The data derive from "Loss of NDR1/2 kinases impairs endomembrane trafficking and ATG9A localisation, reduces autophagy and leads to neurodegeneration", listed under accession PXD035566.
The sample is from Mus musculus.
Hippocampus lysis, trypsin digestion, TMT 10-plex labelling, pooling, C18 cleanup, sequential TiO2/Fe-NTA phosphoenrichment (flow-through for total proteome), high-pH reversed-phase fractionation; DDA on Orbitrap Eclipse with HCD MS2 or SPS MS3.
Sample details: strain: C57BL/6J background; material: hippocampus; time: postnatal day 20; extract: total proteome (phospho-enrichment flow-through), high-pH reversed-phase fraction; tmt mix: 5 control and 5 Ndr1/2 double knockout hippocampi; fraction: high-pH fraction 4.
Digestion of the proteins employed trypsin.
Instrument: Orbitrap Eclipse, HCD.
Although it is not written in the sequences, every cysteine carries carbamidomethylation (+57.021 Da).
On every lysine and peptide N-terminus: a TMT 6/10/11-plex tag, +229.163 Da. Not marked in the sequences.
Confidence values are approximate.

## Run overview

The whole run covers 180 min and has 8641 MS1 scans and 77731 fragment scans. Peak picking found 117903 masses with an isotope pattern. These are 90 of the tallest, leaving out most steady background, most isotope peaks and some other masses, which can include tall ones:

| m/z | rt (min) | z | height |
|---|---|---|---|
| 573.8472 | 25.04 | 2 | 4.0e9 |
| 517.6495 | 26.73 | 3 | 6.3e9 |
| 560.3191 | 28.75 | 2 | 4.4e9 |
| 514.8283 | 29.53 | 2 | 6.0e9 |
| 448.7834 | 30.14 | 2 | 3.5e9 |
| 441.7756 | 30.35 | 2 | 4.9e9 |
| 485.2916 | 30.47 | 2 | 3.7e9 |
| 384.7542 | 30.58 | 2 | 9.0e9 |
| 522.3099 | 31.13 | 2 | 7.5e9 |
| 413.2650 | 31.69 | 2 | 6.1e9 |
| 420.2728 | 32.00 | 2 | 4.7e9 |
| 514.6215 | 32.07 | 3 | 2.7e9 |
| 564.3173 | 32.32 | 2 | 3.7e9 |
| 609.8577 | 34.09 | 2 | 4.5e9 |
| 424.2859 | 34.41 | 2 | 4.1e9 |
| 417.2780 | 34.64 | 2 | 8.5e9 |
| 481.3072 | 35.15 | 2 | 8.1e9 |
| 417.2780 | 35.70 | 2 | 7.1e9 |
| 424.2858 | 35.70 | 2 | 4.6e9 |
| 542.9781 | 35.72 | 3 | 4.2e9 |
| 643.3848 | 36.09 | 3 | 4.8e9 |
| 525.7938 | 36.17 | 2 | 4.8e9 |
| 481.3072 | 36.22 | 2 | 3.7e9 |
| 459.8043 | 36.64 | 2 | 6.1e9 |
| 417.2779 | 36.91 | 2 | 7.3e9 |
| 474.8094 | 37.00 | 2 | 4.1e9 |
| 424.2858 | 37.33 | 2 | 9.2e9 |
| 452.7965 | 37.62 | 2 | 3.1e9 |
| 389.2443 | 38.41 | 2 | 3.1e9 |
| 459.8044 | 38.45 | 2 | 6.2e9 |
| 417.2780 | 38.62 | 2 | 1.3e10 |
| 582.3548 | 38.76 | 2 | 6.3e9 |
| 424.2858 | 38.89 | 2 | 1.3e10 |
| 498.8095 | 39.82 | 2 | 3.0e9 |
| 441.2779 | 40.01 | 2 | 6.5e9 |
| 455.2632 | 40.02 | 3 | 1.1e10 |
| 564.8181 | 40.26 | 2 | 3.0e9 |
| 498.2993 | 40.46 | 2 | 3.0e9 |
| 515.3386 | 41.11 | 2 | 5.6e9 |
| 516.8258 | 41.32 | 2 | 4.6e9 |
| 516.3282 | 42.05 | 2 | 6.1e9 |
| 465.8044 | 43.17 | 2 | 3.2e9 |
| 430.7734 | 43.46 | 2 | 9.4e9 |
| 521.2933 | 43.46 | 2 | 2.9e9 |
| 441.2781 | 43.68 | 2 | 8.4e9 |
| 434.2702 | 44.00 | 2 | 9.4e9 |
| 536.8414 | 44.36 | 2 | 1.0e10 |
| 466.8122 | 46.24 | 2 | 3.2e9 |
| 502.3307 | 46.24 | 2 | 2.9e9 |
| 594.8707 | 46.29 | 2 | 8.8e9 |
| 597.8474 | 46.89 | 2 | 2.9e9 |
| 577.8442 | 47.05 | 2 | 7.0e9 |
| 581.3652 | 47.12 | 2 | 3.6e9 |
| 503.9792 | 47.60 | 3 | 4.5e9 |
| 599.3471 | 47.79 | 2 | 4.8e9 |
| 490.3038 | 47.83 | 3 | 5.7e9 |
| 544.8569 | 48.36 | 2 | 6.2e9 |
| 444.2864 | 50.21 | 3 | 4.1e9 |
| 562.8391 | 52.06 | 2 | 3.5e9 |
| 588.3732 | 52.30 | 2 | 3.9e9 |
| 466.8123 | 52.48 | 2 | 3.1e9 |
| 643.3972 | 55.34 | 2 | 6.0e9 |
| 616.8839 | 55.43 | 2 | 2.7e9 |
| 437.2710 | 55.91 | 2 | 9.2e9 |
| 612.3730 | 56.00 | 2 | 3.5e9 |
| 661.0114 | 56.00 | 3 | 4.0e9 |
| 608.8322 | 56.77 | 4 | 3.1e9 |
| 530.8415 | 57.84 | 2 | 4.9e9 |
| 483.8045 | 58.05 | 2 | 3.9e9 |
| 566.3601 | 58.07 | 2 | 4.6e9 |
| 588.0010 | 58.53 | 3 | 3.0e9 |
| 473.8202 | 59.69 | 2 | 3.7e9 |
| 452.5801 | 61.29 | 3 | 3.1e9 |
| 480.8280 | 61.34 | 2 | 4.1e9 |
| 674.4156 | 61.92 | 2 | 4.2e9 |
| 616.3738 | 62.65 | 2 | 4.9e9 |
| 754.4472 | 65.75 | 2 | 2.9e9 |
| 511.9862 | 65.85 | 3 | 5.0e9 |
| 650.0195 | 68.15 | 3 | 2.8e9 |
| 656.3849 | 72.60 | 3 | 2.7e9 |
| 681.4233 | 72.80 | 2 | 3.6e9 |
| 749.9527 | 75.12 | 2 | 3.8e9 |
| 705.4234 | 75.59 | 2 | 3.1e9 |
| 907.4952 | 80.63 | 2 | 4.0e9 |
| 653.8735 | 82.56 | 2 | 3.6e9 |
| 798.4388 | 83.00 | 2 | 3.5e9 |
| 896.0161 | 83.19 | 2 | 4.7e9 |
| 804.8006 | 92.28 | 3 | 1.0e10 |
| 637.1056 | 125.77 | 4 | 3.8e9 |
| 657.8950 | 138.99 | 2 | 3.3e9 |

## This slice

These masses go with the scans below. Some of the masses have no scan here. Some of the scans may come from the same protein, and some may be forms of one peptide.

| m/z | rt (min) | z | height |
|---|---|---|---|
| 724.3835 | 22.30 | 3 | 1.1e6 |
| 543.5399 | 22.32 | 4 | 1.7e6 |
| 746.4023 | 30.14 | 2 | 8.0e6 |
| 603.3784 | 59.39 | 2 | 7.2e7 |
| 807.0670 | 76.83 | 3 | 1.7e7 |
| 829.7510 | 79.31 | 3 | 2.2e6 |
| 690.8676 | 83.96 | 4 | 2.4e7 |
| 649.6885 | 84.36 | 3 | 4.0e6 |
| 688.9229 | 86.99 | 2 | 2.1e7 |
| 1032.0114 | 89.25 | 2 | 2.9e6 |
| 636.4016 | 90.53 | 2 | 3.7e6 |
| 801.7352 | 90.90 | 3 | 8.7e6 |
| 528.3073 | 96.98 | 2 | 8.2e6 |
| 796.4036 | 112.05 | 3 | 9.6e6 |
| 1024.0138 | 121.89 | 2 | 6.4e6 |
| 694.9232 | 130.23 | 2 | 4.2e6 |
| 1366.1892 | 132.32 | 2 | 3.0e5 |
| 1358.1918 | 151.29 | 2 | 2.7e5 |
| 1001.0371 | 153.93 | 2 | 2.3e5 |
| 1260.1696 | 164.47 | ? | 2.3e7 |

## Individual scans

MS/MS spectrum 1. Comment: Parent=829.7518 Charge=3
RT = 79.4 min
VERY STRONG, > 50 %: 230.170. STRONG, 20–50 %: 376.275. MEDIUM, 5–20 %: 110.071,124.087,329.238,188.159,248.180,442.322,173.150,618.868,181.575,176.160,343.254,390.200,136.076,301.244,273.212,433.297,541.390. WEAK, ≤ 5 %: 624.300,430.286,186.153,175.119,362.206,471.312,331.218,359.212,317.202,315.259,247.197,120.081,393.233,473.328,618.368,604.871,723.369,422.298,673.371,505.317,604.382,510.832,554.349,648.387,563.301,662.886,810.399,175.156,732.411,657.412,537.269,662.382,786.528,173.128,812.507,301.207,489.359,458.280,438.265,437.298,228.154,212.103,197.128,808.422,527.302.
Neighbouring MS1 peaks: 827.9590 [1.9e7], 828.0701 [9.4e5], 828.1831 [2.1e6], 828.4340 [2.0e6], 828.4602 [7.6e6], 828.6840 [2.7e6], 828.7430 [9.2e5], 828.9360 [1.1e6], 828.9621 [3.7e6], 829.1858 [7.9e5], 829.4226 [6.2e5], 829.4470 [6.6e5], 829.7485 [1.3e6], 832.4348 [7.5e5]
Explained peaks:
ion	m/z
immonium F	120.081
cleaved tag	230.170
a1	362.206
y1	376.275
b1	390.200
y2	505.317
b2	537.269
y3	604.382
b3	624.300
b4	723.369
b5	810.399
Putative peptide: CFSVSM(ox)LAGPNDRSDVEK picked at isotope +1 (highly likely)

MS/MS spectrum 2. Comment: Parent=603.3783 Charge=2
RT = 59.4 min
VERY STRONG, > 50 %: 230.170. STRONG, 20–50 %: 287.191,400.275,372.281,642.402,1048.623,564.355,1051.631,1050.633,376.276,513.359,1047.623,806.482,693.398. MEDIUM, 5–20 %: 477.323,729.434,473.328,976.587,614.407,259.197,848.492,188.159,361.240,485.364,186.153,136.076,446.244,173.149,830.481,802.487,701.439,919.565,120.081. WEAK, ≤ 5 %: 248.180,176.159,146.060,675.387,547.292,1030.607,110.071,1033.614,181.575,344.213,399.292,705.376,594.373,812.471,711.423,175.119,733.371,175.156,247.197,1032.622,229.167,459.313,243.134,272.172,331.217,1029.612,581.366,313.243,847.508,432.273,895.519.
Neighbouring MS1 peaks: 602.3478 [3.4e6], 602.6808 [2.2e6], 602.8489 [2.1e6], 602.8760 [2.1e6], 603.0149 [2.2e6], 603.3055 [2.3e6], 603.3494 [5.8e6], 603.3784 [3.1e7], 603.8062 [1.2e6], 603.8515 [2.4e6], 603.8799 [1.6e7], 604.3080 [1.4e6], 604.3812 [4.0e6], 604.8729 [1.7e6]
Explained peaks:
ion	m/z
cleaved tag	230.170
internal-LE	243.134
a1	259.197
b1	287.191
a2	372.281
y1	376.276
b2	400.275
y2-H2O	459.313
y2	477.323
a3	485.364
b3	513.359
y3	564.355
prec-H2O++	594.373
a4	614.407
b4	642.402
y4-H2O	675.387
y4	693.398
a5	701.439
b5-H2O	711.423
b5	729.434
a6	802.487
y5	806.482
b6-H2O	812.471
b6	830.481
y6	919.565
Putative peptide: GILESTK (almost certain)

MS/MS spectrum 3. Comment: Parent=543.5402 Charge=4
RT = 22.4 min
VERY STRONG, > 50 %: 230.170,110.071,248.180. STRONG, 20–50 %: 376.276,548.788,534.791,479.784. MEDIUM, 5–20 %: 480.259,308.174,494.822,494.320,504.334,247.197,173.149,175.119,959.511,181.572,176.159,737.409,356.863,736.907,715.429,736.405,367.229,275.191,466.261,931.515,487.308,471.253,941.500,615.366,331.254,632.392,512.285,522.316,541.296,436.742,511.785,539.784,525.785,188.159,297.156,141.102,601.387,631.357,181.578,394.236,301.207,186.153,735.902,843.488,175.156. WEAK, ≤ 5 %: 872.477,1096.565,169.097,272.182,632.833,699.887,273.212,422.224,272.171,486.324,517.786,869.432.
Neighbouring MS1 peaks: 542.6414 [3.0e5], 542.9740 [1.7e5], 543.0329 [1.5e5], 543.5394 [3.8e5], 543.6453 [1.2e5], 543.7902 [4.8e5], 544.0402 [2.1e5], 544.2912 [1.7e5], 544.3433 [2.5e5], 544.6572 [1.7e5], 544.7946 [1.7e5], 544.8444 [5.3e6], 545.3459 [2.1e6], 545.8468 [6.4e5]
Explained peaks:
ion	m/z
immonium H	110.071
cleaved tag	230.170
internal-PAQ	297.156
b3++	308.174
y1	376.276
b10+++	422.224
b6++	436.742
b7-H2O++	471.253
b7++	480.259
y2-H2O	486.324
y2-NH3	487.308
y2	504.334
b8-H2O++	539.784
b8++	548.788
y3-NH3	615.366
y3	632.392
b10++	632.833
y4-CH4SO	715.429
y5-CH4SO	843.488
b6	872.477
a7	931.515
b7-H2O	941.500
b7	959.511
b8	1096.565
Putative peptide: RNDTVGSHPAQM(ox)QQK (almost certain)

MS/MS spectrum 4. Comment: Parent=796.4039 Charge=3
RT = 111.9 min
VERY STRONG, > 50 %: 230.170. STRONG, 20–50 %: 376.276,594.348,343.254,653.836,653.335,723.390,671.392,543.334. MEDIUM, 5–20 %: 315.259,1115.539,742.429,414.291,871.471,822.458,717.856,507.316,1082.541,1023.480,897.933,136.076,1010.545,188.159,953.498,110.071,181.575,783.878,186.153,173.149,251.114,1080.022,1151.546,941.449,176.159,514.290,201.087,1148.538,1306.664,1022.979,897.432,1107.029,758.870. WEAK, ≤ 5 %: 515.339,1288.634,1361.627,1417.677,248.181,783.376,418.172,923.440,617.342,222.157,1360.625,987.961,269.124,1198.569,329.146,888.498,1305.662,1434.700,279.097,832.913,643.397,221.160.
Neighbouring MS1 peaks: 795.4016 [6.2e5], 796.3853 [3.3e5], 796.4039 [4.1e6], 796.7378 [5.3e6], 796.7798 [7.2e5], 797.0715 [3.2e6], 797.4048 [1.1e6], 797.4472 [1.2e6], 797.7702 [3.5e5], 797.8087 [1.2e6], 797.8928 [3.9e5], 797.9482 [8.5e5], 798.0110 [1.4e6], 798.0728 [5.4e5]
Explained peaks:
ion	m/z
immonium Y	136.076
internal-AE	201.087
cleaved tag	230.170
internal-YD	279.097
a1	315.259
internal-AEQ	329.146
b1	343.254
y1	376.276
b2	414.291
y2	507.316
b7++	514.290
a3	515.339
b3	543.334
y3	594.348
a4	643.397
b9++	653.335
b9++ M+1	653.836
b4	671.392
b10++	717.856
y4	723.390
b5	742.429
y10++	758.870
b11++	783.376
b11++ M+1	783.878
y5	822.458
b12++	832.913
b6	871.471
b13++	897.432
b13++ M+1	897.933
y6	953.498
b7-NH3	1010.545
y15++	1022.979
y15++ M+1	1023.480
y7	1082.541
b9-NH3	1288.634
b9	1305.662
b9 M+1	1306.664
y9	1360.625
y9 M+1	1361.627
b10-NH3	1417.677
b10	1434.700
Putative peptide: LAEQAERYDEMVESMK (almost certain)

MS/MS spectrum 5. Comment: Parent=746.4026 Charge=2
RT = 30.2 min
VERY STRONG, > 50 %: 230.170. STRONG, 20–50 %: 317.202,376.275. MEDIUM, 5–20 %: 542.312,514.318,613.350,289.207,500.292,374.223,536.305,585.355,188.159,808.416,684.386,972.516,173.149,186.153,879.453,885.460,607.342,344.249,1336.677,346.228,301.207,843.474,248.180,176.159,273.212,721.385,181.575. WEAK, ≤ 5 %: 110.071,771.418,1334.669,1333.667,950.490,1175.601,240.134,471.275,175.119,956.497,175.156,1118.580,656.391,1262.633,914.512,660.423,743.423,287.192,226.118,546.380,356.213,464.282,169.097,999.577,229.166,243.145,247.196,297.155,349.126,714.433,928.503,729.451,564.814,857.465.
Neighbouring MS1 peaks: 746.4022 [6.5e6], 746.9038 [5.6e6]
Explained peaks:
ion	m/z
internal-GPA	226.118
cleaved tag	230.170
internal-PAA	240.134
a1	289.207
internal-GPAA	297.155
b1	317.202
a2	346.228
b2-H2O	356.213
b2	374.223
y1	376.275
b3	471.275
a4	514.318
y2	536.305
b4	542.312
a5	585.355
y3	607.342
b5	613.350
a6	656.391
b6	684.386
y4	721.385
a7	743.423
b7	771.418
y5	808.416
a8	857.465
y6	879.453
b8	885.460
a9	928.503
y7	950.490
b9	956.497
y9	1118.580
y10	1175.601
Putative peptide: SGPAAASNACK (almost certain)

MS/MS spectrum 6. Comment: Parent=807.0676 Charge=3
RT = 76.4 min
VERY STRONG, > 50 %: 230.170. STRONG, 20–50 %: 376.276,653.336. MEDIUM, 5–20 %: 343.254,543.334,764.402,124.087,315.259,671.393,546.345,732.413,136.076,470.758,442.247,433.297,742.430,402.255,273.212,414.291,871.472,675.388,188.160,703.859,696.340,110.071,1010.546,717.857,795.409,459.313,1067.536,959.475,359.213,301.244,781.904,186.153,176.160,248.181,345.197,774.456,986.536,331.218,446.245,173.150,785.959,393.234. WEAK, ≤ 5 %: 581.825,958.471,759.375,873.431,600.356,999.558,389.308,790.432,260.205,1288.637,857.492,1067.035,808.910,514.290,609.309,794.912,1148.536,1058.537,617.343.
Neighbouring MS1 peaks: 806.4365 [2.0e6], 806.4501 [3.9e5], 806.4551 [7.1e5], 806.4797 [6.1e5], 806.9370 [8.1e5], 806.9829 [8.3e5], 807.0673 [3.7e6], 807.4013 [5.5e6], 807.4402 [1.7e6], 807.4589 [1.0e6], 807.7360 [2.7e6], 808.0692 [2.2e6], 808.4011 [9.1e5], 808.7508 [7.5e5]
Against scan 4, the neutral mass is about 31.99 Da heavier. The peaks in common include scan 4's b3, b4, b5, b6, b7++, b9++, b10++ and y1.
Explained peaks:
ion	m/z
immonium Y	136.076
cleaved tag	230.170
a1	315.259
b1	343.254
y1	376.276
b2	414.291
y2-CH4SO	459.313
b7++	514.290
b3	543.334
y3-CH4SO	546.345
b9++	653.336
b4	671.393
y4-CH4SO	675.388
b10++	717.857
b5	742.430
y5-CH4SO	774.456
b6	871.472
b7-NH3	1010.546
b9-NH3	1288.637
Putative peptide: LAEQAERYDEM(ox)VESM(ox)K (almost certain)

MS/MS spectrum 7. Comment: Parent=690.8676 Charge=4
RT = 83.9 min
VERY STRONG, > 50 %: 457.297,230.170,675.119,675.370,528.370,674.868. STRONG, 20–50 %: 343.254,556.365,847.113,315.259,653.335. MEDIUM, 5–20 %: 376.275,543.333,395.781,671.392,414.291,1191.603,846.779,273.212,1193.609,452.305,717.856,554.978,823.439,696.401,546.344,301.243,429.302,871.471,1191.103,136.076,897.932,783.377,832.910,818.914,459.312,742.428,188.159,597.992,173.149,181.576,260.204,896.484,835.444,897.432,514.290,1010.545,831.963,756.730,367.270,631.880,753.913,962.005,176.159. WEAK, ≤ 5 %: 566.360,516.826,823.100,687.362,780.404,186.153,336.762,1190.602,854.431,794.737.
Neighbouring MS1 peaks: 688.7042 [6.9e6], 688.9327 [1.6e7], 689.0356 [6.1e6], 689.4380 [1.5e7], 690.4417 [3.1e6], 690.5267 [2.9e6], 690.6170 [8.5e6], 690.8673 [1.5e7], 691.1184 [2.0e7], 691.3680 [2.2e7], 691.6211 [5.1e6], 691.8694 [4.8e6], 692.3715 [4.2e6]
Against scan 6, this peptide measures about 341.26 Da heavier. The peaks in common include that scan's b3, b4, b5, b6, b7++, b9++, b10++ and y1.
Explained peaks:
ion	m/z
immonium Y	136.076
cleaved tag	230.170
a1	315.259
b1	343.254
y2++	367.270
y1	376.275
b2	414.291
b7++	514.290
b3	543.333
b9++	653.335
b4	671.392
prec-CH4SO++++	674.868
prec-CH4SO++++ M+1	675.119
prec-CH4SO++++ M+2	675.370
b10++	717.856
b5	742.428
b11++	783.377
b12++	832.910
b6	871.471
b13++	897.432
b13++ M+1	897.932
b7-NH3	1010.545
Putative peptide: LAEQAERYDEMVESM(ox)KK (almost certain)

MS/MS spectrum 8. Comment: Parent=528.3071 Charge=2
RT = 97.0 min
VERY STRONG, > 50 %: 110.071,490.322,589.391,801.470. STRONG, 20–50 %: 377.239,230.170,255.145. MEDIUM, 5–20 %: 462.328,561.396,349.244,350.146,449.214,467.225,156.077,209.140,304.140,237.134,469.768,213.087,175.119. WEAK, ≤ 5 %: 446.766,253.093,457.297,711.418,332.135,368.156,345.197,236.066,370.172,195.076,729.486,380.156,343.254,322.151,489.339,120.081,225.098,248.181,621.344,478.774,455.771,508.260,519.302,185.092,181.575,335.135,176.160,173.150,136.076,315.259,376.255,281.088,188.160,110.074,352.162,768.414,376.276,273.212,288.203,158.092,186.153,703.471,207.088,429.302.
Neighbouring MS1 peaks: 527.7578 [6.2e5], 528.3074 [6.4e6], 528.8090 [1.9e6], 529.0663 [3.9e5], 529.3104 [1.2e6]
Explained peaks:
ion	m/z
immonium H	110.071
immonium F	120.081
internal-PD-CO	185.092
internal-PD	213.087
internal-DH-CO	225.098
cleaved tag	230.170
y2-H2O	237.134
internal-DH	253.093
y2	255.145
a1	349.244
internal-PDH	350.146
y3-H2O	352.162
y3	370.172
b1	377.239
y4-H2O	449.214
a2	462.328
y4	467.225
b6++	469.768
b2	490.322
prec-H2O++	519.302
a3	561.396
b3	589.391
b5	801.470
Putative peptide: FLVPDHV (almost certain)

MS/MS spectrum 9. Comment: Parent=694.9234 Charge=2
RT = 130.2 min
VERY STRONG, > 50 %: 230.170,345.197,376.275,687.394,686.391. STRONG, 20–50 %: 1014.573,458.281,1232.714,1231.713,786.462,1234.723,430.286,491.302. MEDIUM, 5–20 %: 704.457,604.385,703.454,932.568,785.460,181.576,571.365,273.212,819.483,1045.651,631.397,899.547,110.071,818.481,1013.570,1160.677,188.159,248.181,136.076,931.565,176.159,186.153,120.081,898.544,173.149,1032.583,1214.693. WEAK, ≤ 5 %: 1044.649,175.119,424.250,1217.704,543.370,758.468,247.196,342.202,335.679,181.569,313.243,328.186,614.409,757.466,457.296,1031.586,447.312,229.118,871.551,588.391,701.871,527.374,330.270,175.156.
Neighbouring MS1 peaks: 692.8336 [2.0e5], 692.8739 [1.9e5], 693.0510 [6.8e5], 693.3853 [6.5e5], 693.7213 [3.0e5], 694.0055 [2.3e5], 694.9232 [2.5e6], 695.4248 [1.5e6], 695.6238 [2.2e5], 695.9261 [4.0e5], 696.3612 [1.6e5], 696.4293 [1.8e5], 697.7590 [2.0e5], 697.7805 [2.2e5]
Explained peaks:
ion	m/z
internal-LD	229.118
cleaved tag	230.170
internal-LDV	328.186
internal-ILD	342.202
b1	345.197
y1	376.275
a2	430.286
b2	458.281
y2	491.302
a3	543.370
b3	571.365
y3	604.385
b4	686.391
y4	703.454
a5	757.466
b5	785.460
y5	818.481
b6	898.544
y6	931.565
b7	1013.570
y7	1044.649
Putative peptide: DILDVLDK (almost certain)

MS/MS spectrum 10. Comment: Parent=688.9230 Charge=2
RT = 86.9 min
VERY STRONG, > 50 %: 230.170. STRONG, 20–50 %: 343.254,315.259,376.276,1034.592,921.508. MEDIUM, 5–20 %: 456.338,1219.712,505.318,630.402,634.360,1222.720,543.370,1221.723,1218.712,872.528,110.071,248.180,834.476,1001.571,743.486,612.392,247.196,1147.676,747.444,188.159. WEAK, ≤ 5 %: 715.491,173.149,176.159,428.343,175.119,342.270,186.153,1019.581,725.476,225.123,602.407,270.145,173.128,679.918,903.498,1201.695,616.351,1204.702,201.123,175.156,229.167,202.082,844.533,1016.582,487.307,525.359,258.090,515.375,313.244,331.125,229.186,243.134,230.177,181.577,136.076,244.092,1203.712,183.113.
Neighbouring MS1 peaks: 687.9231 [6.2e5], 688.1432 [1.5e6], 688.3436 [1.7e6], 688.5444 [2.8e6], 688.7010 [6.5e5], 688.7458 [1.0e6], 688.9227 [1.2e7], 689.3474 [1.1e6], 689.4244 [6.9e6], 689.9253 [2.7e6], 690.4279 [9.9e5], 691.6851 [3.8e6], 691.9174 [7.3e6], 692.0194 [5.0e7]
Explained peaks:
ion	m/z
internal-IS-CO	173.128
internal-IS-H2O	183.113
internal-IS	201.123
internal-IE-H2O	225.123
cleaved tag	230.170
internal-IE	243.134
a1	315.259
b1	343.254
y1	376.276
a2	428.343
b2	456.338
y2-H2O	487.307
y2	505.318
a3	515.375
b3-H2O	525.359
b3	543.370
a4	602.407
b4-H2O	612.392
y3-H2O	616.351
b4	630.402
y3	634.360
prec-H2O++	679.918
a5	715.491
b5-H2O	725.476
b5	743.486
y4	747.444
y5	834.476
a6	844.533
b6	872.528
y6-H2O	903.498
y6	921.508
b7	1001.571
y7-H2O	1016.582
y7	1034.592
Putative peptide: IISSIEQ(deam)K (almost certain)

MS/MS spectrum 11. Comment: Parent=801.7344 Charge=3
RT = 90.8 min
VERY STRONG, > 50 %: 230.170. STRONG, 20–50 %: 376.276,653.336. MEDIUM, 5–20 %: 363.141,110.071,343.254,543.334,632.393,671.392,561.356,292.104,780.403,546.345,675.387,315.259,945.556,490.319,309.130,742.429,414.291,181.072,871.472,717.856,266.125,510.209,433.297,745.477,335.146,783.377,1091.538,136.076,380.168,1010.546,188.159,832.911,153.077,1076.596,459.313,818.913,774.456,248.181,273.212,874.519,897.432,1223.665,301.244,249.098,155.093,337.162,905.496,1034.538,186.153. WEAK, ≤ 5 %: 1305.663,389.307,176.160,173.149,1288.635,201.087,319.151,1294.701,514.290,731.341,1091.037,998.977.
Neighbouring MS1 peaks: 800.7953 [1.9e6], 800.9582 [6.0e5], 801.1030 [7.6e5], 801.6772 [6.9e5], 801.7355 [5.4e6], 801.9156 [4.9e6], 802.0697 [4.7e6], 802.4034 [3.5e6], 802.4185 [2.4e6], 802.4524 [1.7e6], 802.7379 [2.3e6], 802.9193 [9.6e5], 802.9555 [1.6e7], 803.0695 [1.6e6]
Relative to scan 6, this peptide measures about 16.00 Da lighter. The peaks in common include scan 6's b3, b4, b5, b6, b7++, b9++, b10++ and y1.
Explained peaks:
ion	m/z
immonium Y	136.076
cleaved tag	230.170
a1	315.259
b1	343.254
y1	376.276
b2	414.291
y2-CH4SO	459.313
b7++	514.290
b3	543.334
y3-CH4SO	546.345
b9++	653.336
b4	671.392
y4-CH4SO	675.387
b10++	717.856
b5	742.429
y5-CH4SO	774.456
prec-CH4SO+++	780.403
b11++	783.377
b12++	832.911
b6	871.472
b13++	897.432
y6-CH4SO	905.496
b7-NH3	1010.546
y7-CH4SO	1034.538
b9-NH3	1288.635
b9	1305.663
Putative peptide: LAEQAERYDEMVESM(ox)K (almost certain)

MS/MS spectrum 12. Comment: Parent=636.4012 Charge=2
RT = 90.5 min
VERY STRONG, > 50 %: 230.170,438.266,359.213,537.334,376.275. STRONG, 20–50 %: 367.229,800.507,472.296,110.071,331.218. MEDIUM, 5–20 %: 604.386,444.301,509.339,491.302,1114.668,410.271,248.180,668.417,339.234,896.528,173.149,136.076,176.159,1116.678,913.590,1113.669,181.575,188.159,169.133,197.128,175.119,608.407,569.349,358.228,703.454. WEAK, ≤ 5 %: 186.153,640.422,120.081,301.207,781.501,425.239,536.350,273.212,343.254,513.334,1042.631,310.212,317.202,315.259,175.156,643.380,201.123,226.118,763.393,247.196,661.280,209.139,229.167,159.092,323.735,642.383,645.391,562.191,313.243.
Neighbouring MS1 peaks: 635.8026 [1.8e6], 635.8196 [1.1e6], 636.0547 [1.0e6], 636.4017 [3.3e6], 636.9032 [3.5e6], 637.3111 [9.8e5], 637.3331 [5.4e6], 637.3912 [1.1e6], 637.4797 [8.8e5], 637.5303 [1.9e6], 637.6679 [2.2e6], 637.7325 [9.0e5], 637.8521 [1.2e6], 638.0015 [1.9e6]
Explained peaks:
ion	m/z
cleaved tag	230.170
internal-LPV	310.212
a1	331.218
b1	359.213
y1	376.275
internal-PVLD	425.239
a2	444.301
b2	472.296
y2	491.302
b3	569.349
y3	604.386
a4	640.422
b4	668.417
y4	703.454
b5	781.501
y5	800.507
b6	896.528
y6	913.590
Putative peptide: Q(deam)LPVLDK (almost certain)

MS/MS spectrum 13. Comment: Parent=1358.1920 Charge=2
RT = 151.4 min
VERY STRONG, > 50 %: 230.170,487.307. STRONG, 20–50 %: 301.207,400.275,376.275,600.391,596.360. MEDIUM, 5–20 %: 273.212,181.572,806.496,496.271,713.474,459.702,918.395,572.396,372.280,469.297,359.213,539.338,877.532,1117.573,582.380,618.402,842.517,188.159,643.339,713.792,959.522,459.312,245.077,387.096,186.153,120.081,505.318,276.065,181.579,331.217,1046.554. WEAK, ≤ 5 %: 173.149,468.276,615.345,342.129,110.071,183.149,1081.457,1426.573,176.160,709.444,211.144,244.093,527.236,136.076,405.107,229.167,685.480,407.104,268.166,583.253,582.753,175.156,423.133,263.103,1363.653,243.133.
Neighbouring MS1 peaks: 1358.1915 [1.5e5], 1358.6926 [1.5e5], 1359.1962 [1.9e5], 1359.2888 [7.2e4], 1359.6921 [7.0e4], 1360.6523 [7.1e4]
Explained peaks:
ion	m/z
immonium F	120.081
immonium Y	136.076
internal-PL-CO	183.149
internal-PL	211.144
cleaved tag	230.170
internal-IE	243.133
internal-DF	263.103
internal-PLG	268.166
a1	273.212
internal-CD	276.065
b1	301.207
a2	372.280
y1	376.275
internal-ECD-H2O	387.096
b2	400.275
internal-ECD	405.107
internal-CDM	407.104
a3	459.312
b3-H2O	469.297
b3	487.307
y2	539.338
a4	572.396
b4-H2O	582.380
y3	596.360
b4	600.391
a5	685.480
y4	709.444
b5	713.474
y5	806.496
b6	842.517
y6	877.532
b8	1117.573
Putative peptide: AVSIIECDMNVDFDAPLGYK (almost certain)

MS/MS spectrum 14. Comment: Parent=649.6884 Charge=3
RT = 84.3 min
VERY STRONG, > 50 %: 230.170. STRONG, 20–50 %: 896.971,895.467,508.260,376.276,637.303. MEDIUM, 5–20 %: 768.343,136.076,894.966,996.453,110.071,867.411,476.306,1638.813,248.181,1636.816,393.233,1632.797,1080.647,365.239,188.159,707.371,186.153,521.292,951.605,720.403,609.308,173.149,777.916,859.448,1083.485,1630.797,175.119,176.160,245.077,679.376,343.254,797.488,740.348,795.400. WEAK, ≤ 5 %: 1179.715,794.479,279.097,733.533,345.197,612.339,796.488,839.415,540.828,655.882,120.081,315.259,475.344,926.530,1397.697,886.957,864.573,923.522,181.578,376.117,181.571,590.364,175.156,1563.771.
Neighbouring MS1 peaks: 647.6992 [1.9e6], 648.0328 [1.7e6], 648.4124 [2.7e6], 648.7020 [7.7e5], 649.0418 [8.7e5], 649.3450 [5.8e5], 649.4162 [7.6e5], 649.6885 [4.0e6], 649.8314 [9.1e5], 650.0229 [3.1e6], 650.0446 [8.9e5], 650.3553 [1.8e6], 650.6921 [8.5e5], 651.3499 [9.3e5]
Explained peaks:
ion	m/z
immonium Y	136.076
cleaved tag	230.170
a1	365.239
internal-DEM	376.117
y1	376.276
b1	393.233
y4++	476.306
b2	508.260
y5++	540.828
y6++	590.364
a3	609.308
b3	637.303
y7++	655.882
y8++	720.403
y2	733.533
a4	740.348
b4	768.343
y9++	777.916
a5	839.415
y3	864.573
b5	867.411
y4	951.605
b6	996.453
y5	1080.647
b7	1083.485
y6	1179.715
Putative peptide: YDEMVESMKK (almost certain)

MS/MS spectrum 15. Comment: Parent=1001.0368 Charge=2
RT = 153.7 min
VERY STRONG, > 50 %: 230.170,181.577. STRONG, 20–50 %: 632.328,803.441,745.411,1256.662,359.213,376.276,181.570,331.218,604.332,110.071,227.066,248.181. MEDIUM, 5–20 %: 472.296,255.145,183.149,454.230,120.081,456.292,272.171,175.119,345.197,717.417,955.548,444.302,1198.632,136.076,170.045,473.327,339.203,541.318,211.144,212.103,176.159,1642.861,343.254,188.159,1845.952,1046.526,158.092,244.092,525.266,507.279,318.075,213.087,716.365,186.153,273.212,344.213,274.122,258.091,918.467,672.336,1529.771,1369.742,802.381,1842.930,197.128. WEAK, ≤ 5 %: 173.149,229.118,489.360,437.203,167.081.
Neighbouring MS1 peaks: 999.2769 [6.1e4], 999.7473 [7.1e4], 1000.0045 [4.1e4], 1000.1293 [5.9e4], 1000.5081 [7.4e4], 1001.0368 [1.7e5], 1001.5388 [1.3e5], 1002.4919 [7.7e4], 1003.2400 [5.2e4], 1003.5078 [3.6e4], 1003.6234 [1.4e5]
Explained peaks:
ion	m/z
immonium F	120.081
y1-NH3	158.092
y1	175.119
internal-LP-CO	183.149
internal-LP	211.144
cleaved tag	230.170
internal-QD	244.092
y2-NH3	255.145
y2	272.171
internal-LC	274.122
a1	331.218
internal-PLQ	339.203
b1	359.213
a2	444.302
internal-PLQD	454.230
y4	456.292
b2	472.296
internal-PLQDA	525.266
a3	604.332
b3	632.328
internal-PLQDAF	672.336
a4	717.417
b4	745.411
y7	803.441
y8	918.467
b6	955.548
y9	1046.526
b8	1198.632
y11	1256.662
y12	1369.742
y13	1529.771
y14	1642.861
Putative peptide: ELCLPLQDAFEALPR (almost certain)

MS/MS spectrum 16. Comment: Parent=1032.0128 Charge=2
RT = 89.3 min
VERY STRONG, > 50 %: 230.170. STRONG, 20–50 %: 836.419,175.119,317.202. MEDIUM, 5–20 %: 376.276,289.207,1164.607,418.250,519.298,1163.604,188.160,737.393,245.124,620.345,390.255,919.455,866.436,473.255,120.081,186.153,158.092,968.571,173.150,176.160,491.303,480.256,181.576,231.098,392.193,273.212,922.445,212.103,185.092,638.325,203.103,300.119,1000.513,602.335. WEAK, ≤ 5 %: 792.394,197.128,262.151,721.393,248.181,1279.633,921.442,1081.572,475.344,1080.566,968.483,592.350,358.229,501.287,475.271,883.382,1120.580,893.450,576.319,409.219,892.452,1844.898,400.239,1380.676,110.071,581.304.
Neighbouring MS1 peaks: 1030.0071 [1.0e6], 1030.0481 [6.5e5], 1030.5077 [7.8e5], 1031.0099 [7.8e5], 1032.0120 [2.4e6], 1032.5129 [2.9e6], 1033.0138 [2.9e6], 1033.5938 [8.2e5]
Explained peaks:
ion	m/z
immonium F	120.081
y1-NH3	158.092
y1	175.119
internal-TT-H2O	185.092
internal-TT	203.103
cleaved tag	230.170
internal-TE	231.098
y2-NH3	245.124
y2	262.151
a1	289.207
b1	317.202
a2	390.255
y3-NH3	392.193
b2-H2O	400.239
y3	409.219
b2	418.250
y4	480.256
a3	491.303
b3-H2O	501.287
b3	519.298
y5	581.304
a4	592.350
b4-H2O	602.335
b4	620.345
y6	638.325
b5	721.393
y7	737.393
b6	836.419
y8	866.436
b7-CH4SO	919.455
y10	1080.566
y10 M+1	1081.572
y11-CH4SO	1163.604
Putative peptide: STTTTDM(ox)ITEVGTAFSR (almost certain)

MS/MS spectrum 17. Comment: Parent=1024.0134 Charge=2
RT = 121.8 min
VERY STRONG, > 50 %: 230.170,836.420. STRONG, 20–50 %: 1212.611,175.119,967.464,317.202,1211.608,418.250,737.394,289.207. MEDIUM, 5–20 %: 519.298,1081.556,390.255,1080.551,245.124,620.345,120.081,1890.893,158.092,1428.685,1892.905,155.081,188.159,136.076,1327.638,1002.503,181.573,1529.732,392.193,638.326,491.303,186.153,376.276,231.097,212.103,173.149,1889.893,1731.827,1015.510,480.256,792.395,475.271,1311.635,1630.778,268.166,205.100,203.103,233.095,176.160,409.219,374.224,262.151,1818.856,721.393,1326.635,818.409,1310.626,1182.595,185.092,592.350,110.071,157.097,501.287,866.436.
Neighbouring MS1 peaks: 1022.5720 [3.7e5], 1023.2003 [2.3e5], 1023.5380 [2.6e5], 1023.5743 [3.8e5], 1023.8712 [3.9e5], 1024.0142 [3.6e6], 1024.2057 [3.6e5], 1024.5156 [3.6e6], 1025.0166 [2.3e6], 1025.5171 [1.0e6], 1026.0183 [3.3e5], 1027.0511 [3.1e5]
Against scan 16, this peptide measures about 16.00 Da lighter. Recurring here: that scan's b6, y1, y2, y3, y4, y6, y7 and y8.
Explained peaks:
ion	m/z
immonium F	120.081
internal-VG	157.097
y1-NH3	158.092
y1	175.119
internal-TT-H2O	185.092
internal-TT	203.103
cleaved tag	230.170
internal-TE	231.097
y2-NH3	245.124
y2	262.151
a1	289.207
b1	317.202
a2	390.255
y3-NH3	392.193
y3	409.219
b2	418.250
y4	480.256
a3	491.303
b3-H2O	501.287
b3	519.298
a4	592.350
b4	620.345
y6	638.326
b5	721.393
y7	737.394
b6-H2O	818.409
b6	836.420
y8	866.436
b7	967.464
prec-NH3++	1015.510
b8	1080.551
b8 M+1	1081.556
y11	1211.608
b10	1310.626
b10 M+1	1311.635
y12	1326.635
Putative peptide: STTTTDMITEVGTAFSR (almost certain)

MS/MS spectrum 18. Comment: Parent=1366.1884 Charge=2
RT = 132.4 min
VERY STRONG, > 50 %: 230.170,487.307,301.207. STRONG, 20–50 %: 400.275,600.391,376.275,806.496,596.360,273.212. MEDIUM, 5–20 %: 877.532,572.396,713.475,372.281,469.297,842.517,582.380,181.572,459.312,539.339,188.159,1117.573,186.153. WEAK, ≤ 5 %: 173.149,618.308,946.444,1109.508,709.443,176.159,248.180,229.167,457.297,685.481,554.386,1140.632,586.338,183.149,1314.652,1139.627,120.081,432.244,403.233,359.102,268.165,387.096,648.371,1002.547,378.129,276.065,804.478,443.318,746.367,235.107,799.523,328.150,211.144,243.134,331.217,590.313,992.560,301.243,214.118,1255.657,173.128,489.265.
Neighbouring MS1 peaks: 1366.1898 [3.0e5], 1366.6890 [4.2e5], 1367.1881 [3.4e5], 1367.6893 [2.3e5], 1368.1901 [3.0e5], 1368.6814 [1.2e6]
Compared with scan 13, the neutral mass is about 15.99 Da heavier. Shared peaks include that scan's b6, b8, y1, y2, y3, y4, y5 and y6.
Explained peaks:
ion	m/z
immonium F	120.081
internal-PL-CO	183.149
internal-PL	211.144
internal-NV	214.118
cleaved tag	230.170
internal-IE	243.134
internal-PLG	268.165
a1	273.212
internal-CD	276.065
b1	301.207
a2	372.281
y1	376.275
internal-DFD	378.129
b2	400.275
a3	459.312
b3-H2O	469.297
b3	487.307
y2	539.339
a4	572.396
b4-H2O	582.380
y3	596.360
b4	600.391
a5	685.481
y4	709.443
b5	713.475
y5	806.496
b6	842.517
y6	877.532
y7	992.560
b7	1002.547
b8	1117.573
y8	1139.627
y8 M+1	1140.632
b10-CH4SO	1314.652
Putative peptide: AVSIIECDM(ox)NVDFDAPLGYK (almost certain)

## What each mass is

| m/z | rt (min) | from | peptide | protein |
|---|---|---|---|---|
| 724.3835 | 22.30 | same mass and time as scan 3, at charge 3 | RNDTVGSHPAQM(ox)QQK | Cnst |
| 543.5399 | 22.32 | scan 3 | RNDTVGSHPAQM(ox)QQK | Cnst |
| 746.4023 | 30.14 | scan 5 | SGPAAASNACK | Cnst |
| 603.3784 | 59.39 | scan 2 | GILESTK | Naxd |
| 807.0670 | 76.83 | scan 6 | LAEQAERYDEM(ox)VESM(ox)K | Ywhae |
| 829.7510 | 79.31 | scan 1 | CFSVSM(ox)LAGPNDRSDVEK picked at isotope +1 | Ufd1 |
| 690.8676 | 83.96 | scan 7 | LAEQAERYDEMVESM(ox)KK | Ywhae |
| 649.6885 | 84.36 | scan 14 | YDEMVESMKK | Ywhae |
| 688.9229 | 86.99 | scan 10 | IISSIEQ(deam)K | Ywhae |
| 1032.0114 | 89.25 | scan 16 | STTTTDM(ox)ITEVGTAFSR | Naxd |
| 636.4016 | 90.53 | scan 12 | Q(deam)LPVLDK | Map1lc3b (or a close relative) |
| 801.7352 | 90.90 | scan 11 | LAEQAERYDEMVESM(ox)K | Ywhae |
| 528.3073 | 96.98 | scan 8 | FLVPDHV | Map1lc3b (or a close relative) |
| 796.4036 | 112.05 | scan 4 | LAEQAERYDEMVESMK | Ywhae |
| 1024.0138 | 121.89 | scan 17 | STTTTDMITEVGTAFSR | Naxd |
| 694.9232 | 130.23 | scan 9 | DILDVLDK | Ywhae |
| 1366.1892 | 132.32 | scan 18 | AVSIIECDM(ox)NVDFDAPLGYK | Ufd1 |
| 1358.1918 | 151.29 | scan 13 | AVSIIECDMNVDFDAPLGYK | Ufd1 |
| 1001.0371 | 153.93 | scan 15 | ELCLPLQDAFEALPR | Cnst |
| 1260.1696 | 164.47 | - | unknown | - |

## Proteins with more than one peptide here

- Scans 1, 13 and 18: 2 peptides of Ubiquitin recognition factor in ER-associated degradation protein 1 (Ufd1, P70362). These scans cover residues 25-42 and 179-198 of its 307 residues.
- Scans 2, 16 and 17: 2 peptides of ATP-dependent (S)-NAD(P)H-hydrate dehydratase (Naxd, Q9CZ42). These scans cover residues 162-168 and 323-339 of its 343 residues.
- Scans 3, 5 and 15: 3 peptides of Consortin (Cnst, Q8CBC4). These scans cover residues 376-386, 444-458 and 612-626 of its 711 residues.
- Scans 4, 6, 7, 9, 10, 11 and 14: 5 peptides of 14-3-3 protein epsilon (Ywhae, P62259). These scans cover residues 13-29, 62-69 and 99-106 of its 255 residues.
- Scans 8 and 12: 2 peptides of Microtubule-associated protein 1 light chain 3 beta (Map1lc3b, Q9CQV6). These scans cover residues 43-49 and 52-58 of its 125 residues. Each could also come from a close relative.